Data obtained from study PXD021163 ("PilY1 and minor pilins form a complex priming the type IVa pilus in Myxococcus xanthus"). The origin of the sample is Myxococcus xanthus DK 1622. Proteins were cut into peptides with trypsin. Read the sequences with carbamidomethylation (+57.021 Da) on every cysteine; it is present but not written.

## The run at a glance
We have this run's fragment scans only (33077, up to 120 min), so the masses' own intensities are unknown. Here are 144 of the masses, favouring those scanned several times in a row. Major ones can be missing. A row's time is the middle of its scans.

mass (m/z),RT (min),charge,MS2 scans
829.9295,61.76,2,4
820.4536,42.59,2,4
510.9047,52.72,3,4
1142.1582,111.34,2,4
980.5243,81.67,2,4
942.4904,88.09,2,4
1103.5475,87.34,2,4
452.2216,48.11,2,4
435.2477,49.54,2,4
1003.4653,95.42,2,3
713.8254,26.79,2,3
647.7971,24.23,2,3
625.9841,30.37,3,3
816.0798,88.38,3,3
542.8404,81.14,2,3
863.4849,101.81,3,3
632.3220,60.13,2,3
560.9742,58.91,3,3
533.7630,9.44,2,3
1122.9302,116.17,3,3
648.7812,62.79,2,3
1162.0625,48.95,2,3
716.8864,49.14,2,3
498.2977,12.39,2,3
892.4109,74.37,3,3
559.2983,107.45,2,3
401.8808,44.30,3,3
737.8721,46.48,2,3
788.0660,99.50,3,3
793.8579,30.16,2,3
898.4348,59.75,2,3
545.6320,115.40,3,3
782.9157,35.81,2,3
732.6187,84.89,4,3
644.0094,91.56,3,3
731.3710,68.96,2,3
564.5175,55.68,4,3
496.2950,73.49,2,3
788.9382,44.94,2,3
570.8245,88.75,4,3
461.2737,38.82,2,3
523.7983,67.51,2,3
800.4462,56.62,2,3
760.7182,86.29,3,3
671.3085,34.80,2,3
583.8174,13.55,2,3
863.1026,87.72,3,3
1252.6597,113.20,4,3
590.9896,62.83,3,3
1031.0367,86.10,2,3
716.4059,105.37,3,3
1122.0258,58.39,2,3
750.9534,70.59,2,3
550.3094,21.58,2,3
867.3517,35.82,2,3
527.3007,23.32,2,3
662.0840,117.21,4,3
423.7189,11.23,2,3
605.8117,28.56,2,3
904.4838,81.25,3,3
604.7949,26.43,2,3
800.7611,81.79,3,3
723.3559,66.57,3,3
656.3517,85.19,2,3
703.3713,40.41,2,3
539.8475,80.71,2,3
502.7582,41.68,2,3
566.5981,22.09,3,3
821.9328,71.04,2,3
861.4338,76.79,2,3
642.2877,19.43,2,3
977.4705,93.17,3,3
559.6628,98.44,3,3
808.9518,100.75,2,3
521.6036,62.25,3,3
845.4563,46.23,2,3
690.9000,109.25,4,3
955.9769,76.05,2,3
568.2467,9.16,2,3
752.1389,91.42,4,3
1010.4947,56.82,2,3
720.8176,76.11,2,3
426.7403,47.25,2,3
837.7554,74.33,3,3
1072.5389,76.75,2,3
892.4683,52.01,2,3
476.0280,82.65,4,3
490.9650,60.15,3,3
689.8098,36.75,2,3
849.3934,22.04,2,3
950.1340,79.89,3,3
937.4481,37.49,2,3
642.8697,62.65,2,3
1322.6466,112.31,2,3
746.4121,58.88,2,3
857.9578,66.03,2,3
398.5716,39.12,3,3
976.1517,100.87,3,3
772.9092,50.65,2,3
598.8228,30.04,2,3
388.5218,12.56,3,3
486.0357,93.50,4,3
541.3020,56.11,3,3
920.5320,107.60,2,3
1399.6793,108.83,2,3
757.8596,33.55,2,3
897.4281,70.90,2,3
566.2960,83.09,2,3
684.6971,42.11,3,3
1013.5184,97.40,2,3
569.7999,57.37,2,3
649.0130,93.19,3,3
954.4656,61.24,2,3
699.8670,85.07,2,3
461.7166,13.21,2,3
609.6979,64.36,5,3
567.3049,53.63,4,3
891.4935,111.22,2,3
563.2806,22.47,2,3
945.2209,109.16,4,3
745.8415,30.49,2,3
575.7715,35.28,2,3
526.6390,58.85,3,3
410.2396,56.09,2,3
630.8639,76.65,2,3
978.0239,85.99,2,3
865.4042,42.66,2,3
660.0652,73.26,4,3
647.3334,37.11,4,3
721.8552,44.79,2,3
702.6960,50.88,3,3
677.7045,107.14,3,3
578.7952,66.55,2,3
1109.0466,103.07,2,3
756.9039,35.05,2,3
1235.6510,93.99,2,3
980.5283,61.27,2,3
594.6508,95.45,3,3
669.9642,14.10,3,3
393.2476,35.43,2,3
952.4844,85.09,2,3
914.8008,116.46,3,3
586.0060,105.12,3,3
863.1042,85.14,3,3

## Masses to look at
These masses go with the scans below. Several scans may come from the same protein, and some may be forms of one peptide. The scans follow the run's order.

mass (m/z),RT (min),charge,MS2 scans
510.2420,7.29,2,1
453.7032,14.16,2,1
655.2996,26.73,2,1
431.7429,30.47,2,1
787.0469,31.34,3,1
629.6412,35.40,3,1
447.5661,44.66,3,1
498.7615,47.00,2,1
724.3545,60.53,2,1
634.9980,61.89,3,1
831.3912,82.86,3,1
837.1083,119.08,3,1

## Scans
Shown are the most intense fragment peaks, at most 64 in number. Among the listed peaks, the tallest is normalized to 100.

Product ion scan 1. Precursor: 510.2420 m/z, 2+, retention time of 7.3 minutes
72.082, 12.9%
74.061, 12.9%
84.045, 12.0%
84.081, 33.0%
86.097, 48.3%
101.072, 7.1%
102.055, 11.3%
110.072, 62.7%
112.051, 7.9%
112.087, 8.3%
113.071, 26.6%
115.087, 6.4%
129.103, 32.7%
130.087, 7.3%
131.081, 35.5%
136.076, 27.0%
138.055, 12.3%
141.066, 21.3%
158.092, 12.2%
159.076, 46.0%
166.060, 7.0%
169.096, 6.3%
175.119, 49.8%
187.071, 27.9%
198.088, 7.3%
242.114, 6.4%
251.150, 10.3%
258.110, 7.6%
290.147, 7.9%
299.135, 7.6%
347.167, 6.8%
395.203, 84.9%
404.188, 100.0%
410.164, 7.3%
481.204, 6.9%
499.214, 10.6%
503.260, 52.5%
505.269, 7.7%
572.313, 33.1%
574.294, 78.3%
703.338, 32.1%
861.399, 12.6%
Suggested sequence: GTGTEAVGGN[Deamidated]R
Estimated confidence: very strong, 99%
Marked peaks: 404.188 [y4] | 574.294 [y6] | 503.260 [y5] | 175.119 [y1] | 159.076 [b2] | 131.081 [a2] | 703.338 [y7] | 141.066 [b2-H2O] | 72.082 [Imm-V] | 74.061 [Imm-T] | 861.399 [y9] | 158.092 [y1-NH3] | 84.045 [Imm-E-H2O] | 102.055 [Imm-E] | 499.214 [b6-H2O] | 112.087 [Imm-R-NH3] | 290.147 [y2] | 299.135 [b4-H2O] | 198.088 [b3-H2O] | 347.167 [y3]

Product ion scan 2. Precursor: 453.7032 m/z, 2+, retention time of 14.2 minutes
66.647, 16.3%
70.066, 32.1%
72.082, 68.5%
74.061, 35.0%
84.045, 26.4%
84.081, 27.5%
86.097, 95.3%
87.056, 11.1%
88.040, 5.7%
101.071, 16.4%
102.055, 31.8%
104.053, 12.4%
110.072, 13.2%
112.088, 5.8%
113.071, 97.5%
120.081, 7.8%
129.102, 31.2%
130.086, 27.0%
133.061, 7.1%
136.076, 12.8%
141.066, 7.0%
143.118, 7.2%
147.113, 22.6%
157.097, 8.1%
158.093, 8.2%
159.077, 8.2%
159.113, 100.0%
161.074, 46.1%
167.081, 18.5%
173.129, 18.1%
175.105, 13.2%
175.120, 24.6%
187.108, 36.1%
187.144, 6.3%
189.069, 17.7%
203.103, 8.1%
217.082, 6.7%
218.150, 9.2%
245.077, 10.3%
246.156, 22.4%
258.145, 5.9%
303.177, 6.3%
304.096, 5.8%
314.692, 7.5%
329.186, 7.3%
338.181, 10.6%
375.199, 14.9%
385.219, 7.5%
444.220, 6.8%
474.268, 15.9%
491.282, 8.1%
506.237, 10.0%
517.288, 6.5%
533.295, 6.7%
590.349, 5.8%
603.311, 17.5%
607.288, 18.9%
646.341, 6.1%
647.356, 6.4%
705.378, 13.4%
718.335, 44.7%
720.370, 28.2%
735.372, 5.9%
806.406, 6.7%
Suggested sequence: GMDEVEAR
Estimated confidence: very strong, 99%
Marked peaks: 72.082 [Imm-V] | 161.074 [a2] | 718.335 [y6] | 102.055 [Imm-E] | 84.045 [Imm-E-H2O] | 175.120 [y1] | 246.156 [y2] | 189.069 [b2] | 603.311 [y5] | 474.268 [y4] | 375.199 [y3] | 104.053 [Imm-M] | 158.093 [y1-NH3] | 112.088 [Imm-R-NH3] | 304.096 [b3] | 88.040 [Imm-D]

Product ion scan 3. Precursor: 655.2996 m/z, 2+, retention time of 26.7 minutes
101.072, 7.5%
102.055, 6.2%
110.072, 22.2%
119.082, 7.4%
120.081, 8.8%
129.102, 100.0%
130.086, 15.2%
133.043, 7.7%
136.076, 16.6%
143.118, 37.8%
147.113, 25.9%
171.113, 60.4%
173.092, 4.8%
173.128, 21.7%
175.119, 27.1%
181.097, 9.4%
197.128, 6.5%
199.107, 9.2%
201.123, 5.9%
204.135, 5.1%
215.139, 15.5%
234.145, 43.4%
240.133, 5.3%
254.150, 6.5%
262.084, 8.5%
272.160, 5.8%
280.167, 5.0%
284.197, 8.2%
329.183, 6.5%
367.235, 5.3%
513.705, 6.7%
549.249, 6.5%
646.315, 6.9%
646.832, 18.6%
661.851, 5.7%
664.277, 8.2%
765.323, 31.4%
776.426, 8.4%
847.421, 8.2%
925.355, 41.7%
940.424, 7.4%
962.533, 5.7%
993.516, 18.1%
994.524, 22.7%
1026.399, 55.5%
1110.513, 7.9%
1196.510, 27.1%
Suggested sequence: LGLTCTDEADSK
Estimated confidence: very strong, 99%
Marked peaks: 129.102 [y1-H2O] | 171.113 [b2] | 1026.399 [y9] | 234.145 [y2] | 925.355 [y8] | 143.118 [a2] | 765.323 [y7] | 1196.510 [y11] | 147.113 [y1] | 215.139 [int LT] | 130.086 [y1-NH3] | 262.084 [int TC] | 284.197 [b3] | 664.277 [y6] | 133.043 [Imm-C(cam)] | 646.315 [b6] | 513.705 [y9++] | 254.150 [int GLT-H2O] | 549.249 [y5] | 197.128 [int LT-H2O] | 102.055 [Imm-E] | 272.160 [int GLT] | 367.235 [b4-H2O]

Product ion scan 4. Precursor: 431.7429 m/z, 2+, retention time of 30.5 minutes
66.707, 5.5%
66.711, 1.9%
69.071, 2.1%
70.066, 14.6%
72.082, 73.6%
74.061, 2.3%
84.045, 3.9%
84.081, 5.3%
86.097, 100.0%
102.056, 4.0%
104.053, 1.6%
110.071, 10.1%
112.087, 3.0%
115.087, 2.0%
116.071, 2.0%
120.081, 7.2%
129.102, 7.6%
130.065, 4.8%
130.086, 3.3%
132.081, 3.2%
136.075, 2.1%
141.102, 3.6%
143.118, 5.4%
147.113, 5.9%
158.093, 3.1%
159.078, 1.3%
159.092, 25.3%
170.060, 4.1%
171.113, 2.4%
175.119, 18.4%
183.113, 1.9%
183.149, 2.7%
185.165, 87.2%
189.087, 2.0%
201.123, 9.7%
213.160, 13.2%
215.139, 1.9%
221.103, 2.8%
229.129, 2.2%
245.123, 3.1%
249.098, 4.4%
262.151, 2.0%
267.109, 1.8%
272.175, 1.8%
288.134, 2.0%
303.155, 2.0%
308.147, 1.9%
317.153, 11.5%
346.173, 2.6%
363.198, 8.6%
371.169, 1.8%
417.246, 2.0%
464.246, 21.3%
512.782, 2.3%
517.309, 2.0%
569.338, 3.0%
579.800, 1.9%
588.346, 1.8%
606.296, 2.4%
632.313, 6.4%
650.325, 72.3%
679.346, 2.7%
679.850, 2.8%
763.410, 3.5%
Suggested sequence: VIWTTSR
Estimated confidence: very strong, 99%
Marked peaks: 86.097 [Imm-L/I] | 185.165 [a2] | 72.082 [Imm-V] | 650.325 [y5] | 159.092 [Imm-W] | 464.246 [y4] | 175.119 [y1] | 213.160 [b2] | 317.153 [y5-NH3++] | 363.198 [y3] | 632.313 [y5-H2O] | 763.410 [y6] | 245.123 [y2-NH3] | 158.093 [y1-NH3] | 112.087 [Imm-R-NH3] | 346.173 [y3-NH3] | 74.061 [Imm-T] | 189.087 [int TS] | 288.134 [int WT] | 262.151 [y2]

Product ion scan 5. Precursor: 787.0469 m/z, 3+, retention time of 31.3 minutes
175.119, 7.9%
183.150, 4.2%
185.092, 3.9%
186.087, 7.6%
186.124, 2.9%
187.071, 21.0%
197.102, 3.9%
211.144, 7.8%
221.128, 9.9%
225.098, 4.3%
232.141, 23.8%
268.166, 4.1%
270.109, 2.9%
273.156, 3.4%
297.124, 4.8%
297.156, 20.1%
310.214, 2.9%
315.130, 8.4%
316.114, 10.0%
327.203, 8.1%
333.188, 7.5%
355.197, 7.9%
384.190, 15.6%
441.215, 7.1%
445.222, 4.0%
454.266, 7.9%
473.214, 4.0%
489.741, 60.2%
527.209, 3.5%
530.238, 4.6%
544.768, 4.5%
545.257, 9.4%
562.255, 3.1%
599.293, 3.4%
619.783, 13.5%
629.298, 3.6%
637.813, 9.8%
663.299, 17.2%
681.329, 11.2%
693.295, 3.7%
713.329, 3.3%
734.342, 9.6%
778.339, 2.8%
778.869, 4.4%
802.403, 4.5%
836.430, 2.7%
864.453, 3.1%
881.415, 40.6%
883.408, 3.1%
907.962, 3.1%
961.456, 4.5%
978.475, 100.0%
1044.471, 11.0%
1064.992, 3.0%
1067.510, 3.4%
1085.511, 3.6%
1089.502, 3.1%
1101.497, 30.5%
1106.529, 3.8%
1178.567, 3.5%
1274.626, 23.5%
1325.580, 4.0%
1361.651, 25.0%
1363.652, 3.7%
Suggested sequence: GAGEETSGPLVSPAQPPANHEGTR
Estimated confidence: very strong, 99%
Marked peaks: 978.475 [y9] | 489.741 [y9++] | 881.415 [y8] | 1361.651 [y13] | 1274.626 [y12] | 187.071 [int GE] | 297.156 [int PAQ] | 384.190 [int SPAQ] | 681.329 [y13++] | 316.114 [int GEE] | 637.813 [y12++] | 545.257 [y10-NH3++] | 315.130 [b4] | 175.119 [y1] | 355.197 [int SGPL] | 211.144 [int PL] | 186.087 [b3] | 333.188 [y3] | 441.215 [y8++] | 297.124 [b4-H2O] | 544.768 [y10-H2O++] | 961.456 [y9-NH3] | 183.150 [int PL-CO] | 268.166 [int GPL] | 185.092 [int SP] | 1106.529 [y10] | 1363.652 [b15-H2O] | 629.298 [y12-NH3++] | 1085.511 [b12] | 527.209 [b6-H2O] | 1067.510 [b12-H2O] | 599.293 [y5] | 713.329 [y6] | 1089.502 [y10-NH3] | 907.962 [y18++] | 864.453 [y17++] | 310.214 [int PLV]

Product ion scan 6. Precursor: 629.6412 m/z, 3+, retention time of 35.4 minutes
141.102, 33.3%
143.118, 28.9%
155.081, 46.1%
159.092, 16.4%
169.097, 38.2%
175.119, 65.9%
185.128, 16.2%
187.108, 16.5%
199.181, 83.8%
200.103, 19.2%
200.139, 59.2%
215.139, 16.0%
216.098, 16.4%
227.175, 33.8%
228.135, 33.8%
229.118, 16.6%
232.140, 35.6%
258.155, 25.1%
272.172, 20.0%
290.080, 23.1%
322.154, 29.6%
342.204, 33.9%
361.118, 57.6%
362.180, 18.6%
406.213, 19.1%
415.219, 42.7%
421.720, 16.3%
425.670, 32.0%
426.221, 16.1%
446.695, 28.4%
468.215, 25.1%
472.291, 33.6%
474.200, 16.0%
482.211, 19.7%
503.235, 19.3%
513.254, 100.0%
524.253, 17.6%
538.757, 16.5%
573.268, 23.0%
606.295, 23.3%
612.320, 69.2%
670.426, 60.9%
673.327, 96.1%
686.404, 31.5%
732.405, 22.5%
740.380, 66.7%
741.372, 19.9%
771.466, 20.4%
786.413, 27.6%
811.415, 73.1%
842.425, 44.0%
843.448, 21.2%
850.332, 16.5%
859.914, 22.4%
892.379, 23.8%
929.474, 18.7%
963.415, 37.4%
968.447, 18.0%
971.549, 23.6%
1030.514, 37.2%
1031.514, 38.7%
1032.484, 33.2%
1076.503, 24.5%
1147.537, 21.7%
Suggested sequence: APGQEHDDLLAQVSHNR
Estimated confidence: very strong, 99%
Marked peaks: 513.254 [y4] | 811.415 [y7] | 612.320 [y5] | 740.380 [y6] | 175.119 [y1] | 169.097 [b2] | 963.415 [b9] | 342.204 [int DLL] | 141.102 [a2] | 425.670 [b8++] | 1076.503 [b10] | 859.914 [y15++] | 1147.537 [b11] | 482.211 [b9++] | 406.213 [y7++] | 362.180 [y6-NH3++] | 538.757 [b10++] | 850.332 [b8] | 426.221 [y3]
Further peaks fit a co-eluting peptide: CEALLPADSAGR/2 at m/z 630.30, with 232.140 [y2] | 290.080 [b2] | 361.118 [b3] | 474.200 [b4] | 673.327 [y7] | 786.413 [y8]

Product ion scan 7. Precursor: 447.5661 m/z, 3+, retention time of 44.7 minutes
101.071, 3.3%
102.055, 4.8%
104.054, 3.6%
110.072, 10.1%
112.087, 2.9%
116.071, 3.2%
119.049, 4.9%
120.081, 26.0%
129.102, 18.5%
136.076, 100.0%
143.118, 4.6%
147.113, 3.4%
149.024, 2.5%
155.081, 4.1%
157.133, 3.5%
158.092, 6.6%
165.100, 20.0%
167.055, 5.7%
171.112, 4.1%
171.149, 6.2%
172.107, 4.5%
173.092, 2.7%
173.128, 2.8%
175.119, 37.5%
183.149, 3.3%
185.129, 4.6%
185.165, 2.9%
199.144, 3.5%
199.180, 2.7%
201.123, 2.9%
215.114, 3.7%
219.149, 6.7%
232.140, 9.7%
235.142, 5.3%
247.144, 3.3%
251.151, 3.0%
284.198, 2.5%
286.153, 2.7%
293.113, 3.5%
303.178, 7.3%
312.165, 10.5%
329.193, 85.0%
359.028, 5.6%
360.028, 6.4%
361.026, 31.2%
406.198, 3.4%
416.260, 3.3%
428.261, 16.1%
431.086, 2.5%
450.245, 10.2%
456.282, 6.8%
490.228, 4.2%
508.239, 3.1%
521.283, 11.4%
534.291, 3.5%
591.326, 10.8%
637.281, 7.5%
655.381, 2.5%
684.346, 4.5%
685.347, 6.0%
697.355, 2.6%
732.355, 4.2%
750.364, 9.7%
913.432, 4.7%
Suggested sequence: DTKYELYVPGR
Estimated confidence: very strong, 99%
Marked peaks: 136.076 [Imm-Y] | 329.193 [y3] | 175.119 [y1] | 165.100 [y3++] | 428.261 [y4] | 591.326 [y5] | 312.165 [y3-NH3] | 750.364 [b6] | 232.140 [y2] | 637.281 [b5] | 158.092 [y1-NH3] | 102.055 [Imm-E] | 913.432 [b7] | 732.355 [b6-H2O] | 490.228 [b4-H2O] | 155.081 [int PG] | 215.114 [y2-NH3] | 293.113 [int YE] | 534.291 [int KYEL] | 406.198 [int YEL] | 508.239 [b4] | 112.087 [Imm-R-NH3] | 173.092 [b3++]

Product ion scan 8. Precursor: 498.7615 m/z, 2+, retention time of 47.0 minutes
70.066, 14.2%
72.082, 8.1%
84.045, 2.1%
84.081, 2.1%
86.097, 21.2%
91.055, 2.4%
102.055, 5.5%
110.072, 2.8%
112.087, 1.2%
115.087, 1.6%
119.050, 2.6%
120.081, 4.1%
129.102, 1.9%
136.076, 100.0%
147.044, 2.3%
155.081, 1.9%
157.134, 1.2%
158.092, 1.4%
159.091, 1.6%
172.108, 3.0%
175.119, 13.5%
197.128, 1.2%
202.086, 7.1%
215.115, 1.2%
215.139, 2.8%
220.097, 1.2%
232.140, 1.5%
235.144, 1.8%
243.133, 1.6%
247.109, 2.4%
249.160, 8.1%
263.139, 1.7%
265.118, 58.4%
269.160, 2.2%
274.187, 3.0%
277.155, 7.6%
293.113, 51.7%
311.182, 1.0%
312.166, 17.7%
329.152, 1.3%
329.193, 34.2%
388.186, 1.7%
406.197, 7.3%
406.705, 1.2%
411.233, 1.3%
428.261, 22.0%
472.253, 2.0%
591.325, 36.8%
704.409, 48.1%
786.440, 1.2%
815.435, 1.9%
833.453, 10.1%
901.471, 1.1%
Against scan 7, this peptide measures about 344.17 Da lighter. The peaks in common include that scan's y1, y2, y3, y4 and y5. Moved by the same mass: scan 7's b5 to 293.113 (b2 here), b6 to 406.197 (b3 here).
Suggested sequence: YELYVPGR
Estimated confidence: very strong, 99%
Marked peaks: 136.076 [Imm-Y] | 265.118 [a2] | 293.113 [b2] | 704.409 [y6] | 591.325 [y5] | 329.193 [y3] | 428.261 [y4] | 86.097 [Imm-L/I] | 312.166 [y3-NH3] | 70.066 [Imm-P] | 175.119 [y1] | 833.453 [y7] | 72.082 [Imm-V] | 249.160 [int LY-CO] | 277.155 [int LY] | 406.197 [b3] | 102.055 [Imm-E] | 215.139 [int EL-CO] | 84.045 [Imm-E-H2O] | 155.081 [int PG] | 815.435 [y7-H2O] | 235.144 [int YV-CO] | 263.139 [int YV] | 388.186 [b3-H2O] | 243.133 [int EL] | 232.140 [y2] | 158.092 [y1-NH3] | 411.233 [y4-NH3] | 112.087 [Imm-R-NH3] | 215.115 [y2-NH3] | 197.128 [int VP] | 311.182 [y3-H2O]

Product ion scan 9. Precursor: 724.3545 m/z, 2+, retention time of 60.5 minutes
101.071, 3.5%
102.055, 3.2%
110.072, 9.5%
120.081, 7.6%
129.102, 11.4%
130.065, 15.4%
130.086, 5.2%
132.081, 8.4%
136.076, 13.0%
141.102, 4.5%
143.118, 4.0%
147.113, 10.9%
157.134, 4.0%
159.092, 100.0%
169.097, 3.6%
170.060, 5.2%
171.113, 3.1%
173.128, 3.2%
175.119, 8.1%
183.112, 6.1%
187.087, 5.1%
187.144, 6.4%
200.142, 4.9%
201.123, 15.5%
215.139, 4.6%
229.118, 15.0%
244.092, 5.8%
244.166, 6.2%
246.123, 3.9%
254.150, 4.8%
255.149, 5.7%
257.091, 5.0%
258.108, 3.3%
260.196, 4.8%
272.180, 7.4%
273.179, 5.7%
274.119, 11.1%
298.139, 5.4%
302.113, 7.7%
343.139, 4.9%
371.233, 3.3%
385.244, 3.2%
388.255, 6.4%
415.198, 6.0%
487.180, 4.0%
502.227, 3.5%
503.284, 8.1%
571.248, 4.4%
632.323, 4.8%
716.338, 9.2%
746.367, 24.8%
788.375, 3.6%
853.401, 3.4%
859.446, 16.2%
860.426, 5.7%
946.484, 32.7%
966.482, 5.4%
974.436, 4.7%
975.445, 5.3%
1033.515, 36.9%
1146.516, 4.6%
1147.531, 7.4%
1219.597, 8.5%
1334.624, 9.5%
Suggested sequence: IDWSSINEDQLK
Estimated confidence: very strong, 99%
Marked peaks: 159.092 [Imm-W] | 1033.515 [y9] | 946.484 [y8] | 746.367 [y6] | 859.446 [y7] | 201.123 [a2] | 229.118 [b2] | 129.102 [y1-H2O] | 274.119 [int WS] | 147.113 [y1] | 1334.624 [y11] | 1219.597 [y10] | 503.284 [y4] | 302.113 [int DW] | 388.255 [y3] | 415.198 [b3] | 244.092 [int NE] | 130.086 [y1-NH3] | 260.196 [y2] | 632.323 [y5] | 571.248 [b5-H2O] | 487.180 [int NEDQ] | 246.123 [int WS-CO] | 502.227 [b4] | 101.071 [Imm-Q] | 102.055 [Imm-E]

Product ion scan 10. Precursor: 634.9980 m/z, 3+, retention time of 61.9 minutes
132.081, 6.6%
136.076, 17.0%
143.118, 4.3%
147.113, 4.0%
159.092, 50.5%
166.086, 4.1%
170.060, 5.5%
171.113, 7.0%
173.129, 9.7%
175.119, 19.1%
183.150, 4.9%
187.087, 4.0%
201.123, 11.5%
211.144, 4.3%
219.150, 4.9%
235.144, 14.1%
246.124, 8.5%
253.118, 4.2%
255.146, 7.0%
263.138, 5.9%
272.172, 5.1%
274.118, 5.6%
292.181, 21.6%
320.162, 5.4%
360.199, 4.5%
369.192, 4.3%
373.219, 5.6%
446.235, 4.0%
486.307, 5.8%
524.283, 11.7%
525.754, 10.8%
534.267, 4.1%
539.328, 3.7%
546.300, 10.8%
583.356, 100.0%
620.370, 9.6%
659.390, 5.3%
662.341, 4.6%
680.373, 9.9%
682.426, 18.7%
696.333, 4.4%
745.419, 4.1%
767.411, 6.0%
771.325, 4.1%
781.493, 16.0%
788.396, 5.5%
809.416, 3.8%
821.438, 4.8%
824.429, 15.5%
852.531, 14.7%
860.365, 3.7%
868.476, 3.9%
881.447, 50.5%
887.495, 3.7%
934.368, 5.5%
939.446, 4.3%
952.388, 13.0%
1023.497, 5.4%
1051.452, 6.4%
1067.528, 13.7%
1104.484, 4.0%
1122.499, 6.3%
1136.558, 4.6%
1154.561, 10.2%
Suggested sequence: VYSGTEGEEVAVVPLTPR
Estimated confidence: very strong, 99%
Marked peaks: 583.356 [y5] | 292.181 [y5++] | 175.119 [y1] | 682.426 [y6] | 136.076 [Imm-Y] | 781.493 [y7] | 852.531 [y8] | 235.144 [a2] | 952.388 [b9] | 255.146 [y2-NH3] | 171.113 [int VA] | 1051.452 [b10] | 1122.499 [b11] | 263.138 [b2] | 486.307 [y4] | 373.219 [y3] | 934.368 [b9-H2O] | 272.172 [y2] | 183.150 [int PL-CO] | 143.118 [int VA-CO] | 211.144 [int PL] | 1104.484 [b11-H2O]
Further peaks fit a co-eluting peptide: ISWGGSGVFTTR/2 at m/z 634.33, with 201.123 [b2] | 524.283 [y4] | 680.373 [y6] | 824.429 [y8] | 881.447 [y9] | 1067.528 [y10] | 1154.561 [y11]

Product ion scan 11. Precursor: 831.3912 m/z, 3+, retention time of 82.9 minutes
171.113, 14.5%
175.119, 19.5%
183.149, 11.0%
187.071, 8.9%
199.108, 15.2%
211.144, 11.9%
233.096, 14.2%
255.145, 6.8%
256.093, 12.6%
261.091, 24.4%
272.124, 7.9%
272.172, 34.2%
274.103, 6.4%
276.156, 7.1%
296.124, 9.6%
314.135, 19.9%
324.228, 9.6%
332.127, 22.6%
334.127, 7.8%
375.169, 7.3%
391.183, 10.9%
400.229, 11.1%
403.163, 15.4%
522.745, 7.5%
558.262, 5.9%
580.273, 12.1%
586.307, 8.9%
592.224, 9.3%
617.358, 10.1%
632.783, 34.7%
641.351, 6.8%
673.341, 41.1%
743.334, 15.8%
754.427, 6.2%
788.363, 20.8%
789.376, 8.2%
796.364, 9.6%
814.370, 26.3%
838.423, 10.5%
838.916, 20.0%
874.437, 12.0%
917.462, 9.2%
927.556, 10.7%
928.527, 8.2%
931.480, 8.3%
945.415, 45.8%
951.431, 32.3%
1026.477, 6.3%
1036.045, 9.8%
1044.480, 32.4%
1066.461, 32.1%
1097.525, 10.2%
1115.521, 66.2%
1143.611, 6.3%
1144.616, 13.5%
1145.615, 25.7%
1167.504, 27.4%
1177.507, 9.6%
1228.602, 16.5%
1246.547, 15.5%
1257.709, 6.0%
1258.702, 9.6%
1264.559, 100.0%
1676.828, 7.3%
Suggested sequence: EAELHYAMVALPTDYDSWQPR
Estimated confidence: very strong, 99%
Marked peaks: 1264.559 [y10] | 1115.521 [b10] | 945.415 [b8] | 673.341 [y5] | 632.783 [y10++] | 272.172 [y2] | 1044.480 [b9] | 951.431 [y7] | 1066.461 [y8] | 1167.504 [y9] | 814.370 [b7] | 788.363 [y6] | 314.135 [int PTD] | 175.119 [y1] | 1228.602 [b11] | 743.334 [b6] | 1246.547 [y10-H2O] | 199.108 [int PT] | 171.113 [int VA] | 580.273 [b5] | 211.144 [int LP] | 400.229 [y3] | 183.149 [int LP-CO] | 796.364 [b7-H2O] | 296.124 [int PTD-H2O] | 592.224 [int PTDYD] | 586.307 [y4] | 522.745 [b9++] | 255.145 [y2-NH3] | 1026.477 [b9-H2O] | 558.262 [b10++]

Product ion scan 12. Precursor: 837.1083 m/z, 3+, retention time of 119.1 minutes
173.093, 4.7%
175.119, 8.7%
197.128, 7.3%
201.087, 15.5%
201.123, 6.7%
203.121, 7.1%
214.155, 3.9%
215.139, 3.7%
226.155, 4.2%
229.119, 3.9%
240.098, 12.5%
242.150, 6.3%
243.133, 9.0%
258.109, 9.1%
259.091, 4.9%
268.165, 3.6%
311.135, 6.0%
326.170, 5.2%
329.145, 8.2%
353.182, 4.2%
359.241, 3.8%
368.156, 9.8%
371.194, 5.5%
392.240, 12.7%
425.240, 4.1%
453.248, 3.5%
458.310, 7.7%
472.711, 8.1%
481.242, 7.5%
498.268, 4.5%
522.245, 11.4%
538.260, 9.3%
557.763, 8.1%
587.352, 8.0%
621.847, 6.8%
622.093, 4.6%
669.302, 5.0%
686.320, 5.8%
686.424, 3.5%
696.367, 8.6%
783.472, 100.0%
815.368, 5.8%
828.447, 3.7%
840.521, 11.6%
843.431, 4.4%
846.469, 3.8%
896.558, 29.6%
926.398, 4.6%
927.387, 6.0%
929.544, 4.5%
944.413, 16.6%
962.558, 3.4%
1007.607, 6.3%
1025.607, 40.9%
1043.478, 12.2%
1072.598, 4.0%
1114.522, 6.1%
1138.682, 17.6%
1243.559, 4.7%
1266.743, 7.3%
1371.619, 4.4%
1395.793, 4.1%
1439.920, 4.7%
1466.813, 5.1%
Suggested sequence: QQAGLGMEEVAEQLEIPVEVLAR
Estimated confidence: strong, 90%
Marked peaks: 783.472 [y7] | 1025.607 [y9] | 896.558 [y8] | 1138.682 [y10] | 944.413 [b9] | 201.087 [int AE] | 392.240 [y7++] | 240.098 [b2-NH3] | 1043.478 [b10] | 368.156 [b4-NH3] | 538.260 [b6-NH3] | 258.109 [int EQ] | 243.133 [int LE] | 175.119 [y1] | 329.145 [int AEQ] | 587.352 [y5] | 458.310 [y4] | 481.242 [b5-NH3] | 1266.743 [y11] | 197.128 [int PV] | 201.123 [int EV-CO] | 242.150 [int QL] | 1114.522 [b11] | 311.135 [b3-NH3] | 927.387 [b9-NH3] | 815.368 [b8] | 371.194 [int EQL] | 326.170 [int PVE] | 1466.813 [y13] | 669.302 [b7-NH3] | 259.091 [int EE] | 173.093 [int AE-CO] | 1243.559 [b12] | 926.398 [b9-H2O] | 498.268 [b5] | 1371.619 [b13] | 353.182 [int EQL-H2O] | 1395.793 [y12] | 425.240 [int PVEV] | 229.119 [int EV] | 214.155 [int QL-CO] | 359.241 [y3] | 215.139 [int LE-CO] | 686.424 [y6]

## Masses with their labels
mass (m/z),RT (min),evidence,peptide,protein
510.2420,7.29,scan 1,GTGTEAVGGN[Deamidated]R,Outer membrane protein beta-barrel domain-containing protein (Q1D992)
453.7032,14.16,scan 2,GMDEVEAR,Cytochrome c (Q1DC02)
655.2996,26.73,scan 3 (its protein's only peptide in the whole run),LGLTCTDEADSK,Uncharacterized protein (Q1DC73) (rests on one peptide)
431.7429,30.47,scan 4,VIWTTSR,Uncharacterized protein (Q1CZ58)
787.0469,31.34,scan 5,GAGEETSGPLVSPAQPPANHEGTR,Cytochrome c (Q1DC02)
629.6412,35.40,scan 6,APGQEHDDLLAQVSHNR,Purine nucleoside phosphorylase (Q1CZV1)
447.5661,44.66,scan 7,DTKYELYVPGR,Uncharacterized protein (Q1CZ58)
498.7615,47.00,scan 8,YELYVPGR,Uncharacterized protein (Q1CZ58)
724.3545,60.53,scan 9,IDWSSINEDQLK,Uncharacterized protein (Q1CZ58)
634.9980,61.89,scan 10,VYSGTEGEEVAVVPLTPR,Uncharacterized protein (Q1CZ58)
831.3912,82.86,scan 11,EAELHYAMVALPTDYDSWQPR,Purine nucleoside phosphorylase (Q1CZV1)
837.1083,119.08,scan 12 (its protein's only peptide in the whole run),QQAGLGMEEVAEQLEIPVEVLAR,DNA-binding protein (Q1D4B3) (rests on one peptide)

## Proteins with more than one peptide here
- Scans 2 and 5: 2 peptides of Cytochrome c (MXAN_1569, Q1DC02). These scans cover residues 241-248 and 319-342 of its 496 residues.
- Scans 4, 7, 8, 9 and 10: 5 peptides of Uncharacterized protein (MXAN_6184, Q1CZ58). These scans cover residues 76-93, 147-157, 229-240 and 293-299 of its 316 residues.
- Scans 6 and 11: 2 peptides of Purine nucleoside phosphorylase (MXAN_5935, Q1CZV1). These scans cover residues 195-232 of its 295 residues.